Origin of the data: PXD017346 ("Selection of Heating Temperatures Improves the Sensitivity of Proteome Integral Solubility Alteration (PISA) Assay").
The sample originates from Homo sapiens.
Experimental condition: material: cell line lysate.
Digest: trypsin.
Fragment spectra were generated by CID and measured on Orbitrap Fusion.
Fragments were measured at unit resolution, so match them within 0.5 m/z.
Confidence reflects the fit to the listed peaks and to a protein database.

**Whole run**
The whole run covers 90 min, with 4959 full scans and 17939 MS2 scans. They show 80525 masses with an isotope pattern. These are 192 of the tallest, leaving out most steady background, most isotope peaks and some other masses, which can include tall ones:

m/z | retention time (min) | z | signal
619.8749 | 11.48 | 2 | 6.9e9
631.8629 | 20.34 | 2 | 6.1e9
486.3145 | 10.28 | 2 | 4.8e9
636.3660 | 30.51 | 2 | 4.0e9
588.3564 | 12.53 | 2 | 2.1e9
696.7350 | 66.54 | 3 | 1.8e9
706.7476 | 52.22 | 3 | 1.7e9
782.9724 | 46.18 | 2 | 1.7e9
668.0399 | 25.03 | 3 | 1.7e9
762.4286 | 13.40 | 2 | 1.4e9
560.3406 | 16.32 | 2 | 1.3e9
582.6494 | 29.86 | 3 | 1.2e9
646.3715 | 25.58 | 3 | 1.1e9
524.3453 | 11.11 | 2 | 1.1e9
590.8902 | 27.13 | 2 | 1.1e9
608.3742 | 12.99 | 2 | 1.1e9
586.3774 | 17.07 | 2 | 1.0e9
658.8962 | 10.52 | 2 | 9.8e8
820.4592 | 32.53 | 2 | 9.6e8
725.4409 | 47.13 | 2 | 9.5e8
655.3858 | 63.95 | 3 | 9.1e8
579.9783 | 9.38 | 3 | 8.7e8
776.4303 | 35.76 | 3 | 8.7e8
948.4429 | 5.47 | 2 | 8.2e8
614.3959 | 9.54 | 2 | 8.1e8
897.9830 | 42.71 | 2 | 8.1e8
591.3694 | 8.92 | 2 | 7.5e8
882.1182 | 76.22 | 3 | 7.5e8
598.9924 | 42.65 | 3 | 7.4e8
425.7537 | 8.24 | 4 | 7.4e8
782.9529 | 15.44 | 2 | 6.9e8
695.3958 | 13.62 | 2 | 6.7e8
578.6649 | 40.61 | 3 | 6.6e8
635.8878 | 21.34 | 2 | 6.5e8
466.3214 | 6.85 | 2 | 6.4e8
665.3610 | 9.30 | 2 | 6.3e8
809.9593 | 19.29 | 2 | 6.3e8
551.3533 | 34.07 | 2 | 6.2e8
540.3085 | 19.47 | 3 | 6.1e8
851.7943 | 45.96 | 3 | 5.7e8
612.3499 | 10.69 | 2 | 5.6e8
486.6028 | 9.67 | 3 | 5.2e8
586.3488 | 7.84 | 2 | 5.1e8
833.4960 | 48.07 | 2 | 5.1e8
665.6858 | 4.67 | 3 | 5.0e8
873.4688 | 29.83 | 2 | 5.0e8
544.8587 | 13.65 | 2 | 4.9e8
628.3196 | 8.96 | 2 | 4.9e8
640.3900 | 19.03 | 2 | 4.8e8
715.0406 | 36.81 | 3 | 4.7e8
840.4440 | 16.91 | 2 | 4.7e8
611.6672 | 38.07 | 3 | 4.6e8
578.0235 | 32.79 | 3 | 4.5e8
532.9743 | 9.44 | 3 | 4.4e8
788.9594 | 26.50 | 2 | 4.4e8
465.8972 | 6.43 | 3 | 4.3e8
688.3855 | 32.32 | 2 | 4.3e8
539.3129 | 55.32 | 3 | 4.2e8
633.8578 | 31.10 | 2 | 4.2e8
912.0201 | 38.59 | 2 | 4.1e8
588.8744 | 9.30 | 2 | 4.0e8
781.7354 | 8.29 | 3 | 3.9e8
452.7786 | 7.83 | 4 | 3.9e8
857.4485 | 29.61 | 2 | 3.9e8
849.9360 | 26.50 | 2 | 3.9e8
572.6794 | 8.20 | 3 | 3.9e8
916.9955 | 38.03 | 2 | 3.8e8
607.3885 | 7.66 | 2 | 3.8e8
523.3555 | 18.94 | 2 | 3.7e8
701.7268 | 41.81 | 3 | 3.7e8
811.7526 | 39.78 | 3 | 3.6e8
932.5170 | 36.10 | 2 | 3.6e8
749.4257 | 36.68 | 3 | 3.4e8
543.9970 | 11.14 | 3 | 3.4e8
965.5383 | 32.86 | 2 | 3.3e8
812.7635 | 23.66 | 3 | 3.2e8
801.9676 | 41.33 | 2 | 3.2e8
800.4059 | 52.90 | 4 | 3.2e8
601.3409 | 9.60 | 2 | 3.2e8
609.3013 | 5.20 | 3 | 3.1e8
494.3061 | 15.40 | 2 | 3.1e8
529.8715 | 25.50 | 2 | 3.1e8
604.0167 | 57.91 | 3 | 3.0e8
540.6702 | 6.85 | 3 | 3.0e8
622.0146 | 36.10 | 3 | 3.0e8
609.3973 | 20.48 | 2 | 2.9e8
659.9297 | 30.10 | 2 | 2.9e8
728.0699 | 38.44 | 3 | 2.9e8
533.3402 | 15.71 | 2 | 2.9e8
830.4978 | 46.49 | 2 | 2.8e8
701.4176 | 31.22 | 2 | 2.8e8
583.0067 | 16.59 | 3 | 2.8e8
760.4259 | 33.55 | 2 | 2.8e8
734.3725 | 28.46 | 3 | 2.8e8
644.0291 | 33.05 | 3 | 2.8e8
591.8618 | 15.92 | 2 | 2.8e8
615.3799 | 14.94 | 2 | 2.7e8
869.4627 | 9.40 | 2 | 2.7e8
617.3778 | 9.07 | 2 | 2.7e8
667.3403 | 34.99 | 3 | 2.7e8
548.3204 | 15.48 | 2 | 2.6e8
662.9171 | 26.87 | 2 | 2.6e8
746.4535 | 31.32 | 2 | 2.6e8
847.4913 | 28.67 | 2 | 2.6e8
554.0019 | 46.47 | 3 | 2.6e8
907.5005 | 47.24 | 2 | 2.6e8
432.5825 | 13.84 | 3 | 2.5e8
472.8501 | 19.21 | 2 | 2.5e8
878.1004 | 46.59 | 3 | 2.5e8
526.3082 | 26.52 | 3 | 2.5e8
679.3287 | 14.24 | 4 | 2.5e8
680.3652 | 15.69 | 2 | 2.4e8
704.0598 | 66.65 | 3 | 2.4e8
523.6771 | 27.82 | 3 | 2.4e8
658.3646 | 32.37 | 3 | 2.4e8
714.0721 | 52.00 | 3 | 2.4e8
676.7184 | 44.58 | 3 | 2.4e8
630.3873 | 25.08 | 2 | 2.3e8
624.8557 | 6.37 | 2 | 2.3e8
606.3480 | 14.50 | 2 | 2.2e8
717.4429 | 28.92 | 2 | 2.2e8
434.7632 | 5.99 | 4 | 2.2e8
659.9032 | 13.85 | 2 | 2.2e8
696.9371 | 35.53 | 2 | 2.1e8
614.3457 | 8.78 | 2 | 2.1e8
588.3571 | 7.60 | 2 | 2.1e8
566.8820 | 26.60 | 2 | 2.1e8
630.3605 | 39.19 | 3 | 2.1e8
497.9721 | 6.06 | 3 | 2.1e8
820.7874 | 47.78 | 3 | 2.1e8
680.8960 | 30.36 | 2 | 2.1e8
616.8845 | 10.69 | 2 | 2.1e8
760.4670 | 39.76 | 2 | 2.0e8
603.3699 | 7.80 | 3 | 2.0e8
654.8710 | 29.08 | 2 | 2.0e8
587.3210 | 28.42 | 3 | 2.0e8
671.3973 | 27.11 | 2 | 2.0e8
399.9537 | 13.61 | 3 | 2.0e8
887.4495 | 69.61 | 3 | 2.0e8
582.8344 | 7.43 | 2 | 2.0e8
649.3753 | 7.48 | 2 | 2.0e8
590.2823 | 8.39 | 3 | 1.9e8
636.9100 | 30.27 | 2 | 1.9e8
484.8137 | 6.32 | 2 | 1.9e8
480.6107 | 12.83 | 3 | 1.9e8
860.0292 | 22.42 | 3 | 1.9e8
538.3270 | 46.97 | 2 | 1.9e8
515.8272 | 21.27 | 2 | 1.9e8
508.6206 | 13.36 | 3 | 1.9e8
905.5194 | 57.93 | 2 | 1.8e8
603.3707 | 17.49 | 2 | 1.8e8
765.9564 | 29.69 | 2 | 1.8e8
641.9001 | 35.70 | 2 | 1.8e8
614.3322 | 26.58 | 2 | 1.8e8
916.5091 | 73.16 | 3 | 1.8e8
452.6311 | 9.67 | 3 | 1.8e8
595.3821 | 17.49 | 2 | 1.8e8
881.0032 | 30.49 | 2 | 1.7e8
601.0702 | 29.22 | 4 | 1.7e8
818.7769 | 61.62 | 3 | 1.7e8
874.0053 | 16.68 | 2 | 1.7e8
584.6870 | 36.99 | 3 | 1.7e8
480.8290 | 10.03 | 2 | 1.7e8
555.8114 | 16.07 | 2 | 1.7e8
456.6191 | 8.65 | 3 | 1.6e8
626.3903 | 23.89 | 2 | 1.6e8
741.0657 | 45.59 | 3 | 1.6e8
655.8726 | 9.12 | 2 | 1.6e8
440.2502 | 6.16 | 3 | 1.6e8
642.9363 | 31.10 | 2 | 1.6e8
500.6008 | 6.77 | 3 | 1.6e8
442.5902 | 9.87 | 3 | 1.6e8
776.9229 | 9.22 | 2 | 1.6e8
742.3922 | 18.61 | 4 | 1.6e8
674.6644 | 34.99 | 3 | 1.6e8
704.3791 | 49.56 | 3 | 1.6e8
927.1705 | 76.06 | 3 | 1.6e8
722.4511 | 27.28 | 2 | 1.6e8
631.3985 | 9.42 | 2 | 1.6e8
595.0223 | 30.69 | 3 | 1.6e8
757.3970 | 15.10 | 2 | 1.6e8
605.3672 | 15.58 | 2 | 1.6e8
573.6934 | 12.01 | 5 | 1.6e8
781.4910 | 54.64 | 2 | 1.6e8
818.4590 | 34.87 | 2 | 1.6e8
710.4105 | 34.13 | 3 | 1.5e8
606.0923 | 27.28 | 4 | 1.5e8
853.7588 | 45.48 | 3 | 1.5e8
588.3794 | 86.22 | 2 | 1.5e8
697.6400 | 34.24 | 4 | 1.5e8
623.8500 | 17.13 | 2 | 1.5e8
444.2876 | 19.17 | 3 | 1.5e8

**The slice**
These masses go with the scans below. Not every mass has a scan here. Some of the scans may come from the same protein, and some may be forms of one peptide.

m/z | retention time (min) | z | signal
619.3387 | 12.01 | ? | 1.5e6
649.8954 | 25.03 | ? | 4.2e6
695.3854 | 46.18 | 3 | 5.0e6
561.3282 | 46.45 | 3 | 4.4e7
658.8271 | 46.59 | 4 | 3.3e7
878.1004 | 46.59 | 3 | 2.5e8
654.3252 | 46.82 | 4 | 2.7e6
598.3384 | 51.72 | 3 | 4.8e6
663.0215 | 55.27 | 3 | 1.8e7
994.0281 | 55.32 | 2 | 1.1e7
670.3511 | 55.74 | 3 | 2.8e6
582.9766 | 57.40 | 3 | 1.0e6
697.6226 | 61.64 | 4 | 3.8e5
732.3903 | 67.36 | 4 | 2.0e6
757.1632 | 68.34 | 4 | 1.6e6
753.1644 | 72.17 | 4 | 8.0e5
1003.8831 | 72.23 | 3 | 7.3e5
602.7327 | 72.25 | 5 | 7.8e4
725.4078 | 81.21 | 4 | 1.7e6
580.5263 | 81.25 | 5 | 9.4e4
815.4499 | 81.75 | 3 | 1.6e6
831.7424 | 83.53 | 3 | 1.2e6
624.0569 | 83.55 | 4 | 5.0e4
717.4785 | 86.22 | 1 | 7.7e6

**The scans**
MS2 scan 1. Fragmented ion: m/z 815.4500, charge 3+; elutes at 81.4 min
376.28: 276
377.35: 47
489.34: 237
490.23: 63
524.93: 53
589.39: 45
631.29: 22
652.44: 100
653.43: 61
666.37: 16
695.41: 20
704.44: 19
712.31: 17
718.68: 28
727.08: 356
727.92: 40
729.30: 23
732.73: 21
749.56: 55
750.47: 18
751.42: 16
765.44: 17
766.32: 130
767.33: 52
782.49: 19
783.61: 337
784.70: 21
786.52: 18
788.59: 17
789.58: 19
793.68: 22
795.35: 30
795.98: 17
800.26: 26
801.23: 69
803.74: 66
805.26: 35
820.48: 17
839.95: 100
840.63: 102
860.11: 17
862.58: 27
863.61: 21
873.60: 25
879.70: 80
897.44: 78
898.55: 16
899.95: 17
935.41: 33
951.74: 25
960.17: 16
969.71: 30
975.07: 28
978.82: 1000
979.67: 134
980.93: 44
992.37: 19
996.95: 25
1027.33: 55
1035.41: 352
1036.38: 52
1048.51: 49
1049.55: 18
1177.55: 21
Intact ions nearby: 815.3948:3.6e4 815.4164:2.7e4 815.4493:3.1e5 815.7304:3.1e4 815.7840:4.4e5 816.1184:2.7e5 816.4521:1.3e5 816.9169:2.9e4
First choice: (tmt)-STTTAEDIEQFLLNYLK(tmt) (almost certain, 99%)
From: TELO2-interacting protein 1 homolog (TTI1, O43156)
Fragment ions:
376.28: 276 [y1]
377.35: 47 [y1 isotope]
489.34: 237 [y2]
490.23: 63 [y2 isotope]
524.93: 53 [b8(2+)]
589.39: 45 [b9(2+)]
631.29: 22 [n/a]
652.44: 100 [y3]
653.43: 61 [n/a]
666.37: 16 [n/a]
695.41: 20 [n/a]
704.44: 19 [n/a]
712.31: 17 [n/a]
718.68: 28 [n/a]
727.08: 356 [b11(2+)]
727.92: 40 [n/a]
729.30: 23 [n/a]
732.73: 21 [n/a]
749.56: 55 [n/a]
750.47: 18 [n/a]
751.42: 16 [n/a]
765.44: 17 [n/a]
766.32: 130 [y4]
767.33: 52 [y4 isotope]
782.49: 19 [n/a]
783.61: 337 [b12(2+)]
784.70: 21 [n/a]
786.52: 18 [n/a]
788.59: 17 [n/a]
789.58: 19 [n/a]
793.68: 22 [n/a]
795.35: 30 [n/a]
795.98: 17 [n/a]
800.26: 26 [n/a]
801.23: 69 [n/a]
803.74: 66 [n/a]
805.26: 35 [n/a]
820.48: 17 [n/a]
839.95: 100 [b13(2+)]
840.63: 102 [n/a]
860.11: 17 [n/a]
862.58: 27 [y5-NH3]
863.61: 21 [n/a]
873.60: 25 [n/a]
879.70: 80 [n/a]
897.44: 78 [n/a]
898.55: 16 [n/a]
899.95: 17 [n/a]
935.41: 33 [b7]
951.74: 25 [n/a]
960.17: 16 [n/a]
969.71: 30 [n/a]
975.07: 28 [n/a]
978.82: 1000 [b15(2+)]
979.67: 134 [n/a]
980.93: 44 [n/a]
992.37: 19 [n/a]
996.95: 25 [n/a]
1027.33: 55 [n/a]
1035.41: 352 [b16(2+)]
1036.38: 52 [n/a]
1048.51: 49 [b8]
1049.55: 18 [b8 isotope]
1177.55: 21 [b9]

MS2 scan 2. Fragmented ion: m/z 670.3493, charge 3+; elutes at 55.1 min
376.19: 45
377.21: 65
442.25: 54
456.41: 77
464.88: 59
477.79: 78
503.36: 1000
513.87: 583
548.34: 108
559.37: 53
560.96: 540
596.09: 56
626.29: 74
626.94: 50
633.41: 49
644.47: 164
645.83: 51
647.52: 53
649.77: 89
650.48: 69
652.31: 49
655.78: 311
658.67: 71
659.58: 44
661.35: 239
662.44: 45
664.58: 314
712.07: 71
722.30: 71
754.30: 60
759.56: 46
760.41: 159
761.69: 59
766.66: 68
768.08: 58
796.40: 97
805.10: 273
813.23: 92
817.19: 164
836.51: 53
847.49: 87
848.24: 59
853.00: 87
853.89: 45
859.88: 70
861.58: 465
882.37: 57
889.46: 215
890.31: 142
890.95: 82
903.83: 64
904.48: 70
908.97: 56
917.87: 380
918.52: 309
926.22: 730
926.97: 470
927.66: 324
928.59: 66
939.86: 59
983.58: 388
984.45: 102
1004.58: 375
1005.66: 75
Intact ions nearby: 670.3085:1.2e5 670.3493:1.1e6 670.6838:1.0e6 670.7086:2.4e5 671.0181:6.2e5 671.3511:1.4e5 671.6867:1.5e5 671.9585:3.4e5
First choice: unidentified

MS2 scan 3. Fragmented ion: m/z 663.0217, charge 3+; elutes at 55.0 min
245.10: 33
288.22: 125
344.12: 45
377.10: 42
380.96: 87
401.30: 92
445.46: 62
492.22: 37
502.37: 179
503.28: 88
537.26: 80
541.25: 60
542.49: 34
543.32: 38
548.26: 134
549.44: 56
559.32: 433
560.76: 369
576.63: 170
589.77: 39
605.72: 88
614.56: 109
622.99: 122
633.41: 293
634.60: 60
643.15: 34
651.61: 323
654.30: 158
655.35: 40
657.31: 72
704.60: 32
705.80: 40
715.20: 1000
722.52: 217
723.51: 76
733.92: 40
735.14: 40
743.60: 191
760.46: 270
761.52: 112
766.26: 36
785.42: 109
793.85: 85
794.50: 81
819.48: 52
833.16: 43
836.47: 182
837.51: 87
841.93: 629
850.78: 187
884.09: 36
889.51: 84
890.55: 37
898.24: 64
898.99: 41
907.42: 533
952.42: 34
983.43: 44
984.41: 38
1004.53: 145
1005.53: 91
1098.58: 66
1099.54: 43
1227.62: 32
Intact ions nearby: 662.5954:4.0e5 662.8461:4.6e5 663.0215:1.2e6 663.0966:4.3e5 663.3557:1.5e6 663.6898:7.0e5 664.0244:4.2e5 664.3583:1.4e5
First choice: (tmt)-FNGIVEDFNYGTLLR (almost certain, 99%)
From: Protein PBDC1 (PBDC1, Q9BVG4)
Fragment ions:
245.10: 33 [n/a]
288.22: 125 [y2]
344.12: 45 [n/a]
377.10: 42 [b1]
380.96: 87 [b5(2+)]
401.30: 92 [y3]
445.46: 62 [n/a]
492.22: 37 [y8(2+)]
502.37: 179 [y4]
503.28: 88 [n/a]
537.26: 80 [n/a]
541.25: 60 [n/a]
542.49: 34 [n/a]
543.32: 38 [n/a]
548.26: 134 [b3]
549.44: 56 [b3 isotope]
559.32: 433 [y5]
560.76: 369 [n/a]
576.63: 170 [b8(2+)]
589.77: 39 [n/a]
605.72: 88 [n/a]
614.56: 109 [y10(2+)]
622.99: 122 [n/a]
633.41: 293 [b9(2+) or a4]
634.60: 60 [n/a]
643.15: 34 [n/a]
651.61: 323 [n/a]
654.30: 158 [n/a]
655.35: 40 [n/a]
657.31: 72 [n/a]
704.60: 32 [n/a]
705.80: 40 [n/a]
715.20: 1000 [b10(2+)]
722.52: 217 [y6]
723.51: 76 [y6 isotope]
733.92: 40 [n/a]
735.14: 40 [n/a]
743.60: 191 [b11(2+)]
760.46: 270 [b5]
761.52: 112 [b5 isotope]
766.26: 36 [n/a]
785.42: 109 [n/a]
793.85: 85 [b12(2+)]
794.50: 81 [n/a]
819.48: 52 [y7-NH3]
833.16: 43 [n/a]
836.47: 182 [y7]
837.51: 87 [y7 isotope]
841.93: 629 [n/a]
850.78: 187 [b13(2+)]
884.09: 36 [n/a]
889.51: 84 [b6]
890.55: 37 [b6 isotope]
898.24: 64 [n/a]
898.99: 41 [n/a]
907.42: 533 [b14(2+)]
952.42: 34 [n/a]
983.43: 44 [y8]
984.41: 38 [n/a]
1004.53: 145 [b7]
1005.53: 91 [b7 isotope]
1098.58: 66 [y9]
1099.54: 43 [y9 isotope]
1227.62: 32 [y10]

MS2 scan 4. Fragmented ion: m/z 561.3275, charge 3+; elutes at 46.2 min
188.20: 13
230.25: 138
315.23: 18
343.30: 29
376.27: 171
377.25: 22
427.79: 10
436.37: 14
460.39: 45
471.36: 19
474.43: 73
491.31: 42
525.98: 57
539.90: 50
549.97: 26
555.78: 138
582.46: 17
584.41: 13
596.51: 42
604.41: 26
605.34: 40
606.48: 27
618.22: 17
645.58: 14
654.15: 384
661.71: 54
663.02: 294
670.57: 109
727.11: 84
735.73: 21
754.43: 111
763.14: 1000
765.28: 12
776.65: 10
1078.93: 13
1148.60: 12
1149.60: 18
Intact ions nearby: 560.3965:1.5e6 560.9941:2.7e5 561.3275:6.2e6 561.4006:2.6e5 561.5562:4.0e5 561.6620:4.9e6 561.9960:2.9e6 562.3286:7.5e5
First choice: not identified

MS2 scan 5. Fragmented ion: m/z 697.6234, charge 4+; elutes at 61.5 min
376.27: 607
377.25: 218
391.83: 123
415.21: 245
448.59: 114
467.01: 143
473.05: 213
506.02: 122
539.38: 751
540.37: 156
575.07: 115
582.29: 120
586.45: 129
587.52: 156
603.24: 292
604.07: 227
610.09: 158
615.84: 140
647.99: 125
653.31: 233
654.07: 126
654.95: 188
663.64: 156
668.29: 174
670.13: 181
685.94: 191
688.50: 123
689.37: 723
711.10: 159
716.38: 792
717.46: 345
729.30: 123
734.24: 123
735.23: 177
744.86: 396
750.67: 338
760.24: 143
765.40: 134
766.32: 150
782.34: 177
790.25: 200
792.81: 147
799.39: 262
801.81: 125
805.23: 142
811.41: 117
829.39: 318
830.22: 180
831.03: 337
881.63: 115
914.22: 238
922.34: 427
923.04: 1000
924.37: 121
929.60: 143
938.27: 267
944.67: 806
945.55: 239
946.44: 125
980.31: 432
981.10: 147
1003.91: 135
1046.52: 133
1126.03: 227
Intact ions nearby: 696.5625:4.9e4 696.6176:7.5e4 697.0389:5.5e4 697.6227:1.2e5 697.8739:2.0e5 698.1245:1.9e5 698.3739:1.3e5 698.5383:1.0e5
First choice: (tmt)-YPLIIDPSGQATEFIMNEYK(tmt) (almost certain, 99%)
From: Cytoplasmic dynein 1 heavy chain 1 (DYNC1H1, Q14204)
Fragment ions:
376.27: 607 [y1]
377.25: 218 [y1 isotope]
391.83: 123 [y4(2+)]
415.21: 245 [n/a]
448.59: 114 [n/a]
467.01: 143 [n/a]
473.05: 213 [n/a]
506.02: 122 [n/a]
539.38: 751 [y2]
540.37: 156 [y2 isotope]
575.07: 115 [n/a]
582.29: 120 [n/a]
586.45: 129 [n/a]
587.52: 156 [y7(2+)]
603.24: 292 [b3]
604.07: 227 [n/a]
610.09: 158 [n/a]
615.84: 140 [n/a]
647.99: 125 [n/a]
653.31: 233 [n/a]
654.07: 126 [n/a]
654.95: 188 [n/a]
663.64: 156 [n/a]
668.29: 174 [y3]
670.13: 181 [n/a]
685.94: 191 [n/a]
688.50: 123 [n/a]
689.37: 723 [n/a]
711.10: 159 [n/a]
716.38: 792 [b4]
717.46: 345 [b4 isotope]
729.30: 123 [n/a]
734.24: 123 [n/a]
735.23: 177 [n/a]
744.86: 396 [n/a]
750.67: 338 [n/a]
760.24: 143 [n/a]
765.40: 134 [y4-NH3]
766.32: 150 [n/a]
782.34: 177 [y4]
790.25: 200 [n/a]
792.81: 147 [n/a]
799.39: 262 [n/a]
801.81: 125 [y11(2+)]
805.23: 142 [n/a]
811.41: 117 [b5-H2O]
829.39: 318 [b5]
830.22: 180 [b5 isotope]
831.03: 337 [n/a]
881.63: 115 [b14(2+)]
914.22: 238 [n/a]
922.34: 427 [y14(2+)]
923.04: 1000 [n/a]
924.37: 121 [n/a]
929.60: 143 [n/a]
938.27: 267 [b15(2+)]
944.67: 806 [b6]
945.55: 239 [b6 isotope]
946.44: 125 [n/a]
980.31: 432 [y15(2+)]
981.10: 147 [n/a]
1003.91: 135 [n/a]
1046.52: 133 [n/a]
1126.03: 227 [n/a]

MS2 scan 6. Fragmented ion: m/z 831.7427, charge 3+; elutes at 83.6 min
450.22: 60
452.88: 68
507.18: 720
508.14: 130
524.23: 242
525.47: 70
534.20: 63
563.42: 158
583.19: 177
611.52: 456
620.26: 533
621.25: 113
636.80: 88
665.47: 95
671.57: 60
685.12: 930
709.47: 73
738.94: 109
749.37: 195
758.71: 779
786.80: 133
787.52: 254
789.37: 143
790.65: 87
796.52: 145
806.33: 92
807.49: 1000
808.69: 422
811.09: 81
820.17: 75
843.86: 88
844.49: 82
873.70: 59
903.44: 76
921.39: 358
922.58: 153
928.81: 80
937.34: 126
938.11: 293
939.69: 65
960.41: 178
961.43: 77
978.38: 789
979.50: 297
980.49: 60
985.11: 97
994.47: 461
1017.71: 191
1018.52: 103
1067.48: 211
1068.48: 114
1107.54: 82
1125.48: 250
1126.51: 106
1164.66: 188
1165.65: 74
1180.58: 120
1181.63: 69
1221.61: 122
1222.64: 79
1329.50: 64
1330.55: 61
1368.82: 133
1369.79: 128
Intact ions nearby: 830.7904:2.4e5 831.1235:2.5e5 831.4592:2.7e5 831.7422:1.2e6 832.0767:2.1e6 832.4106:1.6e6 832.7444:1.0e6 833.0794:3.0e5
First choice: (tmt)-FFPSVPLFGFFGN(deam)GEIGC(cam)DR (almost certain, 98%)
From: F-box only protein 22 (FBXO22, Q8NEZ5)
Fragment ions:
450.22: 60 [y3]
452.88: 68 [n/a]
507.18: 720 [y4]
508.14: 130 [y4 isotope]
524.23: 242 [b2]
525.47: 70 [n/a]
534.20: 63 [n/a]
563.42: 158 [y10(2+)]
583.19: 177 [n/a]
611.52: 456 [b9(2+)]
620.26: 533 [y5]
621.25: 113 [y5 isotope]
636.80: 88 [y11(2+)]
665.47: 95 [y12(2+)]
671.57: 60 [n/a]
685.12: 930 [b10(2+)]
709.47: 73 [n/a]
738.94: 109 [y13(2+)]
749.37: 195 [y6]
758.71: 779 [b11(2+)]
786.80: 133 [n/a]
787.52: 254 [n/a]
789.37: 143 [b5-H2O or y7-NH3]
790.65: 87 [n/a]
796.52: 145 [n/a]
806.33: 92 [y7]
807.49: 1000 [b5]
808.69: 422 [b5 isotope]
811.09: 81 [n/a]
820.17: 75 [n/a]
843.86: 88 [y15(2+)]
844.49: 82 [n/a]
873.70: 59 [n/a]
903.44: 76 [y8-H2O]
921.39: 358 [y8]
922.58: 153 [y8 isotope]
928.81: 80 [n/a]
937.34: 126 [b15(2+) or y17(2+)]
938.11: 293 [n/a]
939.69: 65 [n/a]
960.41: 178 [y9-H2O]
961.43: 77 [n/a]
978.38: 789 [y9]
979.50: 297 [y9 isotope]
980.49: 60 [n/a]
985.11: 97 [n/a]
994.47: 461 [b16(2+)]
1017.71: 191 [b7]
1018.52: 103 [b7 isotope]
1067.48: 211 [n/a]
1068.48: 114 [n/a]
1107.54: 82 [n/a]
1125.48: 250 [y10]
1126.51: 106 [y10 isotope]
1164.66: 188 [b8]
1165.65: 74 [b8 isotope]
1180.58: 120 [n/a]
1181.63: 69 [n/a]
1221.61: 122 [b9]
1222.64: 79 [b9 isotope]
1329.50: 64 [y12]
1330.55: 61 [y12 isotope]
1368.82: 133 [b10]
1369.79: 128 [b10 isotope]

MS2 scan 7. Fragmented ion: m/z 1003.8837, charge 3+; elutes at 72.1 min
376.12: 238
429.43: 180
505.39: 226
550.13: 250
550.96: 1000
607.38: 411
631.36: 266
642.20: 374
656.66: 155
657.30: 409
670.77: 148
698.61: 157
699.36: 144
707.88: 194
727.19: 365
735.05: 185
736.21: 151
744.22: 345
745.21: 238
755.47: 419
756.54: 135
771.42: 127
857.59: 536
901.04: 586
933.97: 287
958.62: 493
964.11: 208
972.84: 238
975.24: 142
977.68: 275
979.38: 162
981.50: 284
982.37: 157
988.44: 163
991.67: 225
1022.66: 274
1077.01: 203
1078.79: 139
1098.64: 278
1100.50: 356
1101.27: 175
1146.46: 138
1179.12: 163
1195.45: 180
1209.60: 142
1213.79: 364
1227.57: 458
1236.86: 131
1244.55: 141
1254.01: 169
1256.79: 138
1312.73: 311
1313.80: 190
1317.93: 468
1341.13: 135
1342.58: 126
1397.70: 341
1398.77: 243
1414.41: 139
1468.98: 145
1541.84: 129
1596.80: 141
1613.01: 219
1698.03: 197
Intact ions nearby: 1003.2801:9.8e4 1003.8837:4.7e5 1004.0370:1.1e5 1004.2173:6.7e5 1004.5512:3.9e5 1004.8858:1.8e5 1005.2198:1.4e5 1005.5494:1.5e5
First choice: (tmt)-QAAMILNELVTGAAGLEVEDLHEK(tmt) (almost certain, 99%)
From: TELO2-interacting protein 1 homolog (TTI1, O43156)
Fragment ions:
376.12: 238 [y1]
429.43: 180 [b2 or b6(2+)]
505.39: 226 [y2]
550.13: 250 [n/a]
550.96: 1000 [b8(2+)]
607.38: 411 [b9(2+)]
631.36: 266 [b4]
642.20: 374 [y3]
656.66: 155 [n/a]
657.30: 409 [n/a]
670.77: 148 [y9(2+)]
698.61: 157 [n/a]
699.36: 144 [y10(2+)]
707.88: 194 [n/a]
727.19: 365 [b12-H2O(2+)]
735.05: 185 [y11(2+)]
736.21: 151 [n/a]
744.22: 345 [b5]
745.21: 238 [n/a]
755.47: 419 [y4]
756.54: 135 [y4 isotope]
771.42: 127 [b13(2+)]
857.59: 536 [b6]
901.04: 586 [n/a]
933.97: 287 [n/a]
958.62: 493 [n/a]
964.11: 208 [n/a]
972.84: 238 [n/a]
975.24: 142 [n/a]
977.68: 275 [n/a]
979.38: 162 [n/a]
981.50: 284 [y6-H2O]
982.37: 157 [y6-H2O isotope]
988.44: 163 [n/a]
991.67: 225 [n/a]
1022.66: 274 [n/a]
1077.01: 203 [y18(2+)]
1078.79: 139 [n/a]
1098.64: 278 [y7]
1100.50: 356 [b8]
1101.27: 175 [n/a]
1146.46: 138 [n/a]
1179.12: 163 [n/a]
1195.45: 180 [n/a]
1209.60: 142 [y8-H2O]
1213.79: 364 [b9]
1227.57: 458 [y8]
1236.86: 131 [n/a]
1244.55: 141 [n/a]
1254.01: 169 [n/a]
1256.79: 138 [n/a]
1312.73: 311 [b10]
1313.80: 190 [b10 isotope]
1317.93: 468 [b23(2+)]
1341.13: 135 [n/a]
1342.58: 126 [n/a]
1397.70: 341 [y10]
1398.77: 243 [y10 isotope]
1414.41: 139 [n/a]
1468.98: 145 [y11]
1541.84: 129 [b13]
1596.80: 141 [y13]
1613.01: 219 [b14]
1698.03: 197 [y14]

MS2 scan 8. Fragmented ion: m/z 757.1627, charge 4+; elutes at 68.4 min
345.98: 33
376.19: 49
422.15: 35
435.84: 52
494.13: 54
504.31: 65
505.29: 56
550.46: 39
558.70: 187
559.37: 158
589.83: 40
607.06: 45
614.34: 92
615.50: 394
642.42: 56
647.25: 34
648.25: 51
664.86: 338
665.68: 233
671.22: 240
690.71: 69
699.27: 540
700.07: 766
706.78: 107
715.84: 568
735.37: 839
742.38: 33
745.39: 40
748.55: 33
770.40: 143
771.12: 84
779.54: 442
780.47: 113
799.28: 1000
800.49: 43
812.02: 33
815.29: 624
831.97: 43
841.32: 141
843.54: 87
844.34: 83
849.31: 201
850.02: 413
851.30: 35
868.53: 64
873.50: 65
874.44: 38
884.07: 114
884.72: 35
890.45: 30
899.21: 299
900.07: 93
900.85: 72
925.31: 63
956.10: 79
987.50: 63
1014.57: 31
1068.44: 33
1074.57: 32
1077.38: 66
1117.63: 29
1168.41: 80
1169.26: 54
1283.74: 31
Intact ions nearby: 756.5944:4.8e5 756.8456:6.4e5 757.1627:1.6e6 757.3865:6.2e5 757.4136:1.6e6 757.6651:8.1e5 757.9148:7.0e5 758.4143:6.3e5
Compared with scan 7, the neutral mass is about 15.99 Da heavier. Recurring here: scan 7's y1, y3, y9(2+) and y10(2+). Moved by the same mass, divided by the ion's charge: scan 7's b4 to 647.25, b6 to 873.50, b9(2+) to 615.50, b13(2+) to 779.54.
First choice: (tmt)-QAAM(ox)ILNELVTGAAGLEVEDLHEK(tmt) (almost certain, 99%)
From: TELO2-interacting protein 1 homolog (TTI1, O43156)
Fragment ions:
345.98: 33 [n/a]
376.19: 49 [y1]
422.15: 35 [n/a]
435.84: 52 [y5(2+)]
494.13: 54 [n/a]
504.31: 65 [n/a]
505.29: 56 [n/a]
550.46: 39 [n/a]
558.70: 187 [n/a]
559.37: 158 [n/a]
589.83: 40 [n/a]
607.06: 45 [n/a]
614.34: 92 [y8(2+)]
615.50: 394 [b9(2+)]
642.42: 56 [y3]
647.25: 34 [b4]
648.25: 51 [n/a]
664.86: 338 [b10(2+)]
665.68: 233 [n/a]
671.22: 240 [y9(2+)]
690.71: 69 [n/a]
699.27: 540 [y10(2+)]
700.07: 766 [n/a]
706.78: 107 [n/a]
715.84: 568 [n/a]
735.37: 839 [b12-H2O(2+) or y11(2+)]
742.38: 33 [b5-H2O]
745.39: 40 [n/a]
748.55: 33 [n/a]
770.40: 143 [y12(2+) or b13-H2O(2+)]
771.12: 84 [n/a]
779.54: 442 [b13(2+)]
780.47: 113 [n/a]
799.28: 1000 [y13(2+)]
800.49: 43 [n/a]
812.02: 33 [n/a]
815.29: 624 [b14(2+)]
831.97: 43 [n/a]
841.32: 141 [n/a]
843.54: 87 [b15(2+)]
844.34: 83 [n/a]
849.31: 201 [y14(2+)]
850.02: 413 [n/a]
851.30: 35 [n/a]
868.53: 64 [n/a]
873.50: 65 [b6]
874.44: 38 [b6 isotope]
884.07: 114 [n/a]
884.72: 35 [n/a]
890.45: 30 [n/a]
899.21: 299 [y15(2+)]
900.07: 93 [n/a]
900.85: 72 [n/a]
925.31: 63 [n/a]
956.10: 79 [n/a]
987.50: 63 [b7]
1014.57: 31 [n/a]
1068.44: 33 [n/a]
1074.57: 32 [n/a]
1077.38: 66 [n/a]
1117.63: 29 [n/a]
1168.41: 80 [n/a]
1169.26: 54 [n/a]
1283.74: 31 [n/a]

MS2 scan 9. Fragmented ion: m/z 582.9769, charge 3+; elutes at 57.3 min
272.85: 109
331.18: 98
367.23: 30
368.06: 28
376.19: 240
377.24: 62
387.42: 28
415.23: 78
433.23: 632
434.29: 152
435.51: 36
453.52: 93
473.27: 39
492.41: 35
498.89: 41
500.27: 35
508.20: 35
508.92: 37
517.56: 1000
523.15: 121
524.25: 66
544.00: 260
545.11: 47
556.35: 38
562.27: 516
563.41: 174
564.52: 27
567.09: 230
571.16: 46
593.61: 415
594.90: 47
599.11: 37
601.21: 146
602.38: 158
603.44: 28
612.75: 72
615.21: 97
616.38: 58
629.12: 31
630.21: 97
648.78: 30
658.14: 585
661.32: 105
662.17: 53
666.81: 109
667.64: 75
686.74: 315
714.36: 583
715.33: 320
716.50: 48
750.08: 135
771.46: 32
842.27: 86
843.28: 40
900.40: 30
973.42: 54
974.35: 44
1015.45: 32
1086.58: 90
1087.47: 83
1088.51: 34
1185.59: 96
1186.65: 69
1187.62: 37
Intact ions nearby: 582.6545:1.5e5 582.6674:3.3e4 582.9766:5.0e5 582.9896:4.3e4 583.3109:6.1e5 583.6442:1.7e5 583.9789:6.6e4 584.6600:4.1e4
First choice: GDLEEAVQMLVEGK(tmt) (almost certain, 99%)
From: CUE domain-containing protein 2 (CUEDC2, Q9H467)
Fragment ions:
272.85: 109 [b5(2+) or y3-H2O(2+)]
331.18: 98 [y4(2+)]
367.23: 30 [n/a]
368.06: 28 [n/a]
376.19: 240 [y1]
377.24: 62 [y1 isotope]
387.42: 28 [n/a]
415.23: 78 [n/a]
433.23: 632 [y2]
434.29: 152 [y2 isotope]
435.51: 36 [n/a]
453.52: 93 [y6(2+)]
473.27: 39 [n/a]
492.41: 35 [n/a]
498.89: 41 [n/a]
500.27: 35 [n/a]
508.20: 35 [n/a]
508.92: 37 [n/a]
517.56: 1000 [y7(2+)]
523.15: 121 [n/a]
524.25: 66 [n/a]
544.00: 260 [b10(2+)]
545.11: 47 [n/a]
556.35: 38 [n/a]
562.27: 516 [y3]
563.41: 174 [y3 isotope]
564.52: 27 [n/a]
567.09: 230 [y8(2+)]
571.16: 46 [n/a]
593.61: 415 [b11(2+)]
594.90: 47 [n/a]
599.11: 37 [n/a]
601.21: 146 [n/a]
602.38: 158 [y9(2+)]
603.44: 28 [n/a]
612.75: 72 [n/a]
615.21: 97 [b6]
616.38: 58 [n/a]
629.12: 31 [n/a]
630.21: 97 [n/a]
648.78: 30 [b12-H2O(2+)]
658.14: 585 [b12(2+)]
661.32: 105 [y4]
662.17: 53 [y4 isotope]
666.81: 109 [y10(2+)]
667.64: 75 [n/a]
686.74: 315 [b13(2+)]
714.36: 583 [b7]
715.33: 320 [b7 isotope]
716.50: 48 [n/a]
750.08: 135 [n/a]
771.46: 32 [n/a]
842.27: 86 [b8]
843.28: 40 [b8 isotope]
900.40: 30 [n/a]
973.42: 54 [b9]
974.35: 44 [n/a]
1015.45: 32 [n/a]
1086.58: 90 [b10]
1087.47: 83 [n/a]
1088.51: 34 [n/a]
1185.59: 96 [b11 or y9-H2O]
1186.65: 69 [n/a]
1187.62: 37 [n/a]

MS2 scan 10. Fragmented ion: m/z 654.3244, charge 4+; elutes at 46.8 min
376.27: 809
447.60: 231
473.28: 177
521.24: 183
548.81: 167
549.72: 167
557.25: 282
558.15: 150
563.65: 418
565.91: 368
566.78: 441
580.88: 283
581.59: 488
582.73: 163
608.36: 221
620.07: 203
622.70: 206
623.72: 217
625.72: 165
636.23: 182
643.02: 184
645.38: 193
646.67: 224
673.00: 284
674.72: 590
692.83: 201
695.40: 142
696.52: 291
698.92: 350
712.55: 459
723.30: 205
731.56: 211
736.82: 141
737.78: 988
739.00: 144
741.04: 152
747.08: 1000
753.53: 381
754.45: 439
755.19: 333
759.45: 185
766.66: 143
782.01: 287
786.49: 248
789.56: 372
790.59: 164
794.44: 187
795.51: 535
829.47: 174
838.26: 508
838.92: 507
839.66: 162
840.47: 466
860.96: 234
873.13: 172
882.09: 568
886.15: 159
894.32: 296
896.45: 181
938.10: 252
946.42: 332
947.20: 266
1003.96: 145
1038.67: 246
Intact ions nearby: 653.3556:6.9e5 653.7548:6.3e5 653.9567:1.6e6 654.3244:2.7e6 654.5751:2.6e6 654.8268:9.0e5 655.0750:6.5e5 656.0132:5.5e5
First choice: (tmt)-TTFDEAMADLHTLSEDS(-h2o)YK(tmt) (more likely than not, 80%); (tmt)-TTFDEAMADLHTLSED(-h2o)SYK(tmt) (less likely, 5%); another sequence or form (less likely, 15%)
From: 14-3-3 protein sigma (SFN, P31947)
Fragment ions (first sequence):
376.27: 809 [y1]
447.60: 231 [n/a]
473.28: 177 [n/a]
521.24: 183 [n/a]
548.81: 167 [n/a]
549.72: 167 [n/a]
557.25: 282 [n/a]
558.15: 150 [n/a]
563.65: 418 [n/a]
565.91: 368 [n/a]
566.78: 441 [n/a]
580.88: 283 [n/a]
581.59: 488 [n/a]
582.73: 163 [n/a]
608.36: 221 [y3]
620.07: 203 [n/a]
622.70: 206 [n/a]
623.72: 217 [n/a]
625.72: 165 [n/a]
636.23: 182 [n/a]
643.02: 184 [n/a]
645.38: 193 [n/a]
646.67: 224 [n/a]
673.00: 284 [n/a]
674.72: 590 [n/a]
692.83: 201 [n/a]
695.40: 142 [n/a]
696.52: 291 [n/a]
698.92: 350 [n/a]
712.55: 459 [n/a]
723.30: 205 [y4]
731.56: 211 [b11(2+)]
736.82: 141 [n/a]
737.78: 988 [n/a]
739.00: 144 [n/a]
741.04: 152 [n/a]
747.08: 1000 [n/a]
753.53: 381 [n/a]
754.45: 439 [n/a]
755.19: 333 [n/a]
759.45: 185 [n/a]
766.66: 143 [n/a]
782.01: 287 [b12(2+)]
786.49: 248 [n/a]
789.56: 372 [n/a]
790.59: 164 [n/a]
794.44: 187 [n/a]
795.51: 535 [y12(2+)]
829.47: 174 [n/a]
838.26: 508 [b13(2+)]
838.92: 507 [n/a]
839.66: 162 [n/a]
840.47: 466 [n/a]
860.96: 234 [y13(2+)]
873.13: 172 [n/a]
882.09: 568 [b14(2+)]
886.15: 159 [n/a]
894.32: 296 [b6]
896.45: 181 [y14(2+)]
938.10: 252 [n/a]
946.42: 332 [b15(2+)]
947.20: 266 [n/a]
1003.96: 145 [b16(2+)]
1038.67: 246 [b17(2+)]

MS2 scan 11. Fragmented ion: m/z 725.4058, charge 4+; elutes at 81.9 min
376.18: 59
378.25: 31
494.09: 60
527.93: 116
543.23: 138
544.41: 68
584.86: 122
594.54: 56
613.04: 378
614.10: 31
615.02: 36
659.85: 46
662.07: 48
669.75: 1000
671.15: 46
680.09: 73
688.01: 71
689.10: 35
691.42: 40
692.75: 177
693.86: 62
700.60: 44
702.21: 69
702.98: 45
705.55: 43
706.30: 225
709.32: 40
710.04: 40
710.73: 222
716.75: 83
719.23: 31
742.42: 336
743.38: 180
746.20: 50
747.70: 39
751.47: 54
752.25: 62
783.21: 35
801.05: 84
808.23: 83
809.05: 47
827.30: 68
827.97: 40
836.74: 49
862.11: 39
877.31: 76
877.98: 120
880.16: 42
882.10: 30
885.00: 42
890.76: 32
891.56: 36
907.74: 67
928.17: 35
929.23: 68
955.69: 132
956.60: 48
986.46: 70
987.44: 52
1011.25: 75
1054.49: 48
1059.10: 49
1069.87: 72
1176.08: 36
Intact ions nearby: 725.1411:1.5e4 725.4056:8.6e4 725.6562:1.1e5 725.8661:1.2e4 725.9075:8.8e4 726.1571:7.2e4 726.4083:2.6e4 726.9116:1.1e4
First choice: (tmt)-VETELQGVC(cam)DTVLGLLDSHLIK(tmt) selected as M+1 (almost certain, 98%)
From: 14-3-3 protein sigma (SFN, P31947)
Fragment ions:
376.18: 59 [n/a]
378.25: 31 [n/a]
494.09: 60 [n/a]
527.93: 116 [y7(2+)]
543.23: 138 [b8(2+)]
544.41: 68 [n/a]
584.86: 122 [n/a]
594.54: 56 [n/a]
613.04: 378 [y9(2+)]
614.10: 31 [n/a]
615.02: 36 [n/a]
659.85: 46 [n/a]
662.07: 48 [n/a]
669.75: 1000 [y10(2+)]
671.15: 46 [n/a]
680.09: 73 [n/a]
688.01: 71 [b4]
689.10: 35 [b4 isotope]
691.42: 40 [n/a]
692.75: 177 [n/a]
693.86: 62 [n/a]
700.60: 44 [n/a]
702.21: 69 [n/a]
702.98: 45 [n/a]
705.55: 43 [n/a]
706.30: 225 [n/a]
709.32: 40 [n/a]
710.04: 40 [n/a]
710.73: 222 [n/a]
716.75: 83 [n/a]
719.23: 31 [n/a]
742.42: 336 [n/a]
743.38: 180 [n/a]
746.20: 50 [n/a]
747.70: 39 [n/a]
751.47: 54 [n/a]
752.25: 62 [n/a]
783.21: 35 [b5-H2O]
801.05: 84 [b5]
808.23: 83 [y5-H2O or y20-H2O(3+)]
809.05: 47 [n/a]
827.30: 68 [n/a]
827.97: 40 [n/a]
836.74: 49 [n/a]
862.11: 39 [n/a]
877.31: 76 [n/a]
877.98: 120 [n/a]
880.16: 42 [n/a]
882.10: 30 [n/a]
885.00: 42 [n/a]
890.76: 32 [n/a]
891.56: 36 [n/a]
907.74: 67 [n/a]
928.17: 35 [n/a]
929.23: 68 [b6]
955.69: 132 [n/a]
956.60: 48 [n/a]
986.46: 70 [n/a]
987.44: 52 [n/a]
1011.25: 75 [n/a]
1054.49: 48 [y7]
1059.10: 49 [n/a]
1069.87: 72 [n/a]
1176.08: 36 [n/a]

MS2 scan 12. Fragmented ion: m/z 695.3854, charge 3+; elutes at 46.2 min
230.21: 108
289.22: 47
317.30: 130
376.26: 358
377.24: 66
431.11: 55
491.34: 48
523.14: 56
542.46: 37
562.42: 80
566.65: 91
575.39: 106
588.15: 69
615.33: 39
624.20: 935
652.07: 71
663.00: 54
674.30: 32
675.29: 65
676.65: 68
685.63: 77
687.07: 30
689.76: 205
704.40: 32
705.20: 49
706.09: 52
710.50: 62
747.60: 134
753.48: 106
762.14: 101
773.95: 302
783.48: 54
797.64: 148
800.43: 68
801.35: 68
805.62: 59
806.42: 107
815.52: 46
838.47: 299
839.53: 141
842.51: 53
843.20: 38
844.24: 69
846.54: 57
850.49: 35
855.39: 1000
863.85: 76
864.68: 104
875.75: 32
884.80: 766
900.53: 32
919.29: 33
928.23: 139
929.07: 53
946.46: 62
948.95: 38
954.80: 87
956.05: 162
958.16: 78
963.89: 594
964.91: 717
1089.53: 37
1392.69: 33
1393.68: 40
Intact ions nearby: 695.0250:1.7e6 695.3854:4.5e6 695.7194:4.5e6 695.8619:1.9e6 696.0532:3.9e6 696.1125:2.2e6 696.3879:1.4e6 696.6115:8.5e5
First choice: (tmt)-SPAGLQVLNDYLADK(tmt) + a sodium ion in place of a proton (+21.982 Da) (site open) (highly likely, 90%)
From: Elongation factor 1-beta (EEF1B2, P24534)
Fragment ions:
230.21: 108 [n/a]
289.22: 47 [a1]
317.30: 130 [b1]
376.26: 358 [y1]
377.24: 66 [y1 isotope]
431.11: 55 [n/a]
491.34: 48 [y2]
523.14: 56 [n/a]
542.46: 37 [b4]
562.42: 80 [y3]
566.65: 91 [n/a]
575.39: 106 [n/a]
588.15: 69 [n/a]
615.33: 39 [n/a]
624.20: 935 [b10(2+)]
652.07: 71 [n/a]
663.00: 54 [n/a]
674.30: 32 [n/a]
675.29: 65 [y4]
676.65: 68 [n/a]
685.63: 77 [n/a]
687.07: 30 [n/a]
689.76: 205 [parent-H2O(3+)]
704.40: 32 [n/a]
705.20: 49 [n/a]
706.09: 52 [n/a]
710.50: 62 [n/a]
747.60: 134 [n/a]
753.48: 106 [n/a]
762.14: 101 [b12(2+)]
773.95: 302 [n/a]
783.48: 54 [b6]
797.64: 148 [b13(2+)]
800.43: 68 [y12(2+)]
801.35: 68 [n/a]
805.62: 59 [n/a]
806.42: 107 [n/a]
815.52: 46 [n/a]
838.47: 299 [y5]
839.53: 141 [y5 isotope]
842.51: 53 [n/a]
843.20: 38 [n/a]
844.24: 69 [n/a]
846.54: 57 [n/a]
850.49: 35 [n/a]
855.39: 1000 [b14(2+)]
863.85: 76 [n/a]
864.68: 104 [b7-H2O]
875.75: 32 [n/a]
884.80: 766 [y14(2+)]
900.53: 32 [n/a]
919.29: 33 [n/a]
928.23: 139 [n/a]
929.07: 53 [n/a]
946.46: 62 [n/a]
948.95: 38 [n/a]
954.80: 87 [n/a]
956.05: 162 [n/a]
958.16: 78 [n/a]
963.89: 594 [n/a]
964.91: 717 [n/a]
1089.53: 37 [y7]
1392.69: 33 [b11-NH3]
1393.68: 40 [n/a]

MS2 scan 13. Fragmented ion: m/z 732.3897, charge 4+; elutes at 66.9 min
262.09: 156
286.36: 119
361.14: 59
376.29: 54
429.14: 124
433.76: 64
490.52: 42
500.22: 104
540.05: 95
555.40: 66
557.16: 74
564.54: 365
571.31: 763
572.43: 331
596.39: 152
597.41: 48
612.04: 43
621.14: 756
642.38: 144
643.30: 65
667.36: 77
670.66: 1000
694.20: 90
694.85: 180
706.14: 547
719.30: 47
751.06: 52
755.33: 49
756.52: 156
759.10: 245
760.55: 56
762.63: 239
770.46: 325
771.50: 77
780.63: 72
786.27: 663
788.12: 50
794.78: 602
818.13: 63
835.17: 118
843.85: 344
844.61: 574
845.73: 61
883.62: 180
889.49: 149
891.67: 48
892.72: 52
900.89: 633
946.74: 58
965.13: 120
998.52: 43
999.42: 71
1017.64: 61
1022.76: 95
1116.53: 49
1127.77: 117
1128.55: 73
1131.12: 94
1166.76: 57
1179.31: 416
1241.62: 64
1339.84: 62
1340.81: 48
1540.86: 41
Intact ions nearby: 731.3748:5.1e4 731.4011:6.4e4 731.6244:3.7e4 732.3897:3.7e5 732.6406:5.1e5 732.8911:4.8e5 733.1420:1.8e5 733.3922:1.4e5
First choice: unassigned

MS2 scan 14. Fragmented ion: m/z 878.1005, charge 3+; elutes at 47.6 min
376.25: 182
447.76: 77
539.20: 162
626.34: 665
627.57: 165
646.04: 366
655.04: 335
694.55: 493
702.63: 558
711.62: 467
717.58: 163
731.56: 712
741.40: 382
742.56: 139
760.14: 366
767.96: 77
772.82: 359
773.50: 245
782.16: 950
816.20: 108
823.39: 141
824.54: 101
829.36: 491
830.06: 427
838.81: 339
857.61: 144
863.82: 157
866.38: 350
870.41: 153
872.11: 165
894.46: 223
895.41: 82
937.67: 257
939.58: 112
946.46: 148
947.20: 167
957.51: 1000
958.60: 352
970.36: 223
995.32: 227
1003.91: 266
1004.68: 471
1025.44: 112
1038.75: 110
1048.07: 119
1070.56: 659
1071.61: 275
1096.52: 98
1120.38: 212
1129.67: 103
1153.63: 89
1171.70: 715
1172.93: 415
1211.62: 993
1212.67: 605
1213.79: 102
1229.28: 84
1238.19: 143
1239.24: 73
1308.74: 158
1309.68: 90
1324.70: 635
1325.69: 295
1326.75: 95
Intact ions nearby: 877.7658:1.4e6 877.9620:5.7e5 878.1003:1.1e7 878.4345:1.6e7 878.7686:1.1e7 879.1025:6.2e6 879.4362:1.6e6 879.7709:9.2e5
First choice: (tmt)-TTFDEAMADLHTLSEDSYK(tmt) (almost certain, 99%)
From: 14-3-3 protein sigma (SFN, P31947)
Fragment ions:
376.25: 182 [y1]
447.76: 77 [b6(2+)]
539.20: 162 [n/a]
626.34: 665 [y3]
627.57: 165 [n/a]
646.04: 366 [n/a]
655.04: 335 [y9(2+)]
694.55: 493 [b4]
702.63: 558 [n/a]
711.62: 467 [y10(2+)]
717.58: 163 [n/a]
731.56: 712 [b11(2+)]
741.40: 382 [y4]
742.56: 139 [y4 isotope]
760.14: 366 [n/a]
767.96: 77 [y18(3+)]
772.82: 359 [n/a]
773.50: 245 [n/a]
782.16: 950 [b12(2+)]
816.20: 108 [n/a]
823.39: 141 [b5]
824.54: 101 [n/a]
829.36: 491 [n/a]
830.06: 427 [n/a]
838.81: 339 [b13(2+)]
857.61: 144 [n/a]
863.82: 157 [n/a]
866.38: 350 [n/a]
870.41: 153 [y5]
872.11: 165 [parent-H2O(3+)]
894.46: 223 [b6]
895.41: 82 [b6 isotope]
937.67: 257 [b15-H2O(2+)]
939.58: 112 [y6-H2O]
946.46: 148 [b15(2+)]
947.20: 167 [n/a]
957.51: 1000 [y6]
958.60: 352 [y6 isotope]
970.36: 223 [y15(2+)]
995.32: 227 [n/a]
1003.91: 266 [b16(2+)]
1004.68: 471 [n/a]
1025.44: 112 [b7]
1038.75: 110 [b17-H2O(2+)]
1048.07: 119 [n/a]
1070.56: 659 [y7]
1071.61: 275 [y7 isotope]
1096.52: 98 [b8]
1120.38: 212 [n/a]
1129.67: 103 [n/a]
1153.63: 89 [y8-H2O]
1171.70: 715 [y8]
1172.93: 415 [n/a]
1211.62: 993 [b9]
1212.67: 605 [b9 isotope]
1213.79: 102 [n/a]
1229.28: 84 [n/a]
1238.19: 143 [n/a]
1239.24: 73 [n/a]
1308.74: 158 [y9]
1309.68: 90 [y9 isotope]
1324.70: 635 [b10]
1325.69: 295 [b10 isotope]
1326.75: 95 [n/a]

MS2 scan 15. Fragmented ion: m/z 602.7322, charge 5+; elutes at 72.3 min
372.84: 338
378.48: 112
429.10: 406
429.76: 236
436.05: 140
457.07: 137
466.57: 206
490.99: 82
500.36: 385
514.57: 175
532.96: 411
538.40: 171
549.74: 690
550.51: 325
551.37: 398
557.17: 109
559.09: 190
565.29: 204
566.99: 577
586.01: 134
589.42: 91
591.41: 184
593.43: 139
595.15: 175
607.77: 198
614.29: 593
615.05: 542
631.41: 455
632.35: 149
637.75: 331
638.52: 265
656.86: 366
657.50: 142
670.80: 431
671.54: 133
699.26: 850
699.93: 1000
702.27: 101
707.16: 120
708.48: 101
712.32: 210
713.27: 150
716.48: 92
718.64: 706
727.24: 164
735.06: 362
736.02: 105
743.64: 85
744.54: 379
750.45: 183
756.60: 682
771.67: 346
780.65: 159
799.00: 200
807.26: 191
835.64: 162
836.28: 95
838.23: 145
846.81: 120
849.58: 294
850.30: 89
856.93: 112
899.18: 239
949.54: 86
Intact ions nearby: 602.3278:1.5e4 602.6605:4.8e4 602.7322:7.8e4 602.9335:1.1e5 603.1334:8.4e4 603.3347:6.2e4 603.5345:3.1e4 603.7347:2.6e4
Same neutral mass as scan 7, in a different charge state and at about the same time. Shared peaks include that scan's b4, b5, b13(2+) and y11(2+).
First choice: (tmt)-QAAMILNELVTGAAGLEVEDLHEK(tmt) (almost certain, 99%)
From: TELO2-interacting protein 1 homolog (TTI1, O43156)
Fragment ions:
372.84: 338 [n/a]
378.48: 112 [y4(2+)]
429.10: 406 [n/a]
429.76: 236 [n/a]
436.05: 140 [n/a]
457.07: 137 [n/a]
466.57: 206 [n/a]
490.99: 82 [n/a]
500.36: 385 [b3]
514.57: 175 [n/a]
532.96: 411 [n/a]
538.40: 171 [n/a]
549.74: 690 [n/a]
550.51: 325 [n/a]
551.37: 398 [n/a]
557.17: 109 [n/a]
559.09: 190 [n/a]
565.29: 204 [n/a]
566.99: 577 [y14(3+)]
586.01: 134 [n/a]
589.42: 91 [n/a]
591.41: 184 [n/a]
593.43: 139 [n/a]
595.15: 175 [n/a]
607.77: 198 [n/a]
614.29: 593 [n/a]
615.05: 542 [n/a]
631.41: 455 [b4]
632.35: 149 [b4 isotope]
637.75: 331 [y16(3+)]
638.52: 265 [n/a]
656.86: 366 [n/a]
657.50: 142 [n/a]
670.80: 431 [n/a]
671.54: 133 [n/a]
699.26: 850 [n/a]
699.93: 1000 [n/a]
702.27: 101 [n/a]
707.16: 120 [n/a]
708.48: 101 [n/a]
712.32: 210 [n/a]
713.27: 150 [n/a]
716.48: 92 [n/a]
718.64: 706 [y18(3+)]
727.24: 164 [n/a]
735.06: 362 [y11(2+)]
736.02: 105 [n/a]
743.64: 85 [n/a]
744.54: 379 [b5]
750.45: 183 [n/a]
756.60: 682 [n/a]
771.67: 346 [b13(2+)]
780.65: 159 [n/a]
799.00: 200 [y13(2+)]
807.26: 191 [b14(2+)]
835.64: 162 [b15(2+)]
836.28: 95 [n/a]
838.23: 145 [n/a]
846.81: 120 [n/a]
849.58: 294 [y14(2+)]
850.30: 89 [n/a]
856.93: 112 [n/a]
899.18: 239 [y15(2+)]
949.54: 86 [n/a]

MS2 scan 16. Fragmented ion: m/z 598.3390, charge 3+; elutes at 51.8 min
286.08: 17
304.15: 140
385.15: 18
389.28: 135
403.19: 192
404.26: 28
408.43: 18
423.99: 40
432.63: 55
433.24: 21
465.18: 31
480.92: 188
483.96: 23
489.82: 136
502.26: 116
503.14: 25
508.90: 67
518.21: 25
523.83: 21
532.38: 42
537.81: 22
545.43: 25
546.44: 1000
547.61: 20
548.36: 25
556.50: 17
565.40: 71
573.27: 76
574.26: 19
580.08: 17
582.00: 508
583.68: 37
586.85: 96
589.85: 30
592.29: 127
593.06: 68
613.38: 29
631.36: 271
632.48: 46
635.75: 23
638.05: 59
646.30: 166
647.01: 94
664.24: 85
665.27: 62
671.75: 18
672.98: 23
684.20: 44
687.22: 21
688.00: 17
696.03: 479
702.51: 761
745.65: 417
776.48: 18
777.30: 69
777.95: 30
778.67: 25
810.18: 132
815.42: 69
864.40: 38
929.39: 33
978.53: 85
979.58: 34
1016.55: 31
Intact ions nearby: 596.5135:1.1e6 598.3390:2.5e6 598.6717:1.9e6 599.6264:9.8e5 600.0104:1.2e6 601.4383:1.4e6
First choice: (tmt)-STFVLSNLAEVVER (almost certain, 99%)
From: F-box only protein 22 (FBXO22, Q8NEZ5)
Fragment ions:
286.08: 17 [n/a]
304.15: 140 [y2]
385.15: 18 [n/a]
389.28: 135 [b5(2+)]
403.19: 192 [y3]
404.26: 28 [y3 isotope]
408.43: 18 [n/a]
423.99: 40 [n/a]
432.63: 55 [n/a]
433.24: 21 [n/a]
465.18: 31 [y8(2+)]
480.92: 188 [b7-H2O(2+)]
483.96: 23 [n/a]
489.82: 136 [b7(2+)]
502.26: 116 [y4]
503.14: 25 [y4 isotope]
508.90: 67 [y9(2+)]
518.21: 25 [n/a]
523.83: 21 [n/a]
532.38: 42 [n/a]
537.81: 22 [n/a]
545.43: 25 [n/a]
546.44: 1000 [b8(2+)]
547.61: 20 [n/a]
548.36: 25 [n/a]
556.50: 17 [n/a]
565.40: 71 [n/a]
573.27: 76 [n/a]
574.26: 19 [n/a]
580.08: 17 [n/a]
582.00: 508 [b9(2+)]
583.68: 37 [n/a]
586.85: 96 [n/a]
589.85: 30 [n/a]
592.29: 127 [parent-H2O(3+)]
593.06: 68 [n/a]
613.38: 29 [y5-H2O]
631.36: 271 [y5]
632.48: 46 [y5 isotope]
635.75: 23 [n/a]
638.05: 59 [n/a]
646.30: 166 [b10(2+) or b4-H2O]
647.01: 94 [n/a]
664.24: 85 [b4]
665.27: 62 [n/a]
671.75: 18 [n/a]
672.98: 23 [n/a]
684.20: 44 [n/a]
687.22: 21 [n/a]
688.00: 17 [n/a]
696.03: 479 [b11(2+)]
702.51: 761 [y6]
745.65: 417 [b12(2+)]
776.48: 18 [n/a]
777.30: 69 [n/a]
777.95: 30 [n/a]
778.67: 25 [n/a]
810.18: 132 [b13(2+)]
815.42: 69 [y7]
864.40: 38 [b6]
929.39: 33 [y8]
978.53: 85 [b7]
979.58: 34 [b7 isotope]
1016.55: 31 [y9]

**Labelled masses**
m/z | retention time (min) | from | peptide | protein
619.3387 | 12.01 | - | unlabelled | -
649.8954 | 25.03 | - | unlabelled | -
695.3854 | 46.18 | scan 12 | (tmt)-SPAGLQVLNDYLADK(tmt) + a sodium ion in place of a proton (+21.982 Da) (site open) | EEF1B2
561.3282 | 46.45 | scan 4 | unlabelled | -
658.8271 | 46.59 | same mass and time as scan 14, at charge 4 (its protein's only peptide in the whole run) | (tmt)-TTFDEAMADLHTLSEDSYK(tmt) | SFN (rests on one peptide)
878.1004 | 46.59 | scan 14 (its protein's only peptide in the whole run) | (tmt)-TTFDEAMADLHTLSEDSYK(tmt) | SFN (rests on one peptide)
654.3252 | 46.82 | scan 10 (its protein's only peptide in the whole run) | (tmt)-TTFDEAMADLHTLSEDS(-h2o)YK(tmt) (site uncertain) | SFN (rests on one peptide)
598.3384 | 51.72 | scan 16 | (tmt)-STFVLSNLAEVVER | FBXO22
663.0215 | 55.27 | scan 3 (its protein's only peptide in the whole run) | (tmt)-FNGIVEDFNYGTLLR | PBDC1 (rests on one peptide)
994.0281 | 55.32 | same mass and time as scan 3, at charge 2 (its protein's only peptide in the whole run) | (tmt)-FNGIVEDFNYGTLLR | PBDC1 (rests on one peptide)
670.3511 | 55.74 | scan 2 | unlabelled | -
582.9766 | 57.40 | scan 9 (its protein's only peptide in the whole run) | GDLEEAVQMLVEGK(tmt) | CUEDC2 (rests on one peptide)
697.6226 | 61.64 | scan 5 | (tmt)-YPLIIDPSGQATEFIMNEYK(tmt) | DYNC1H1
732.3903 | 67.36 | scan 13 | unlabelled | -
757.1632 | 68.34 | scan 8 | (tmt)-QAAM(ox)ILNELVTGAAGLEVEDLHEK(tmt) | TTI1
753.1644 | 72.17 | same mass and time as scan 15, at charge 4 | (tmt)-QAAMILNELVTGAAGLEVEDLHEK(tmt) | TTI1
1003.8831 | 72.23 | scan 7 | (tmt)-QAAMILNELVTGAAGLEVEDLHEK(tmt) | TTI1
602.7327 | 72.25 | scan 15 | (tmt)-QAAMILNELVTGAAGLEVEDLHEK(tmt) | TTI1
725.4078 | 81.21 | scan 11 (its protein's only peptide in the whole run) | (tmt)-VETELQGVC(cam)DTVLGLLDSHLIK(tmt) selected as M+1 | SFN (rests on one peptide)
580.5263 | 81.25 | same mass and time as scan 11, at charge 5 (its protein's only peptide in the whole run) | (tmt)-VETELQGVC(cam)DTVLGLLDSHLIK(tmt) selected as M+1 | SFN (rests on one peptide)
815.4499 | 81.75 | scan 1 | (tmt)-STTTAEDIEQFLLNYLK(tmt) | TTI1
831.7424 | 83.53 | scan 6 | (tmt)-FFPSVPLFGFFGN(deam)GEIGC(cam)DR | FBXO22
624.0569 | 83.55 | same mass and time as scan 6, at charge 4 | (tmt)-FFPSVPLFGFFGN(deam)GEIGC(cam)DR | FBXO22
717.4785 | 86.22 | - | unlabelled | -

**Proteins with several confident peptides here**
- Scans 1, 7, 8 and 15: 2 peptides of TELO2-interacting protein 1 homolog (TTI1, O43156). These scans cover residues 521-544 and 802-818 of its 1089 residues.
- Scans 6 and 16: 2 peptides of F-box only protein 22 (FBXO22, Q8NEZ5). These scans cover residues 19-32 and 348-367 of its 403 residues.
- Scans 10, 11 and 14: 2 peptides of 14-3-3 protein sigma (SFN, P31947). These scans cover residues 88-109 and 196-214 of its 248 residues.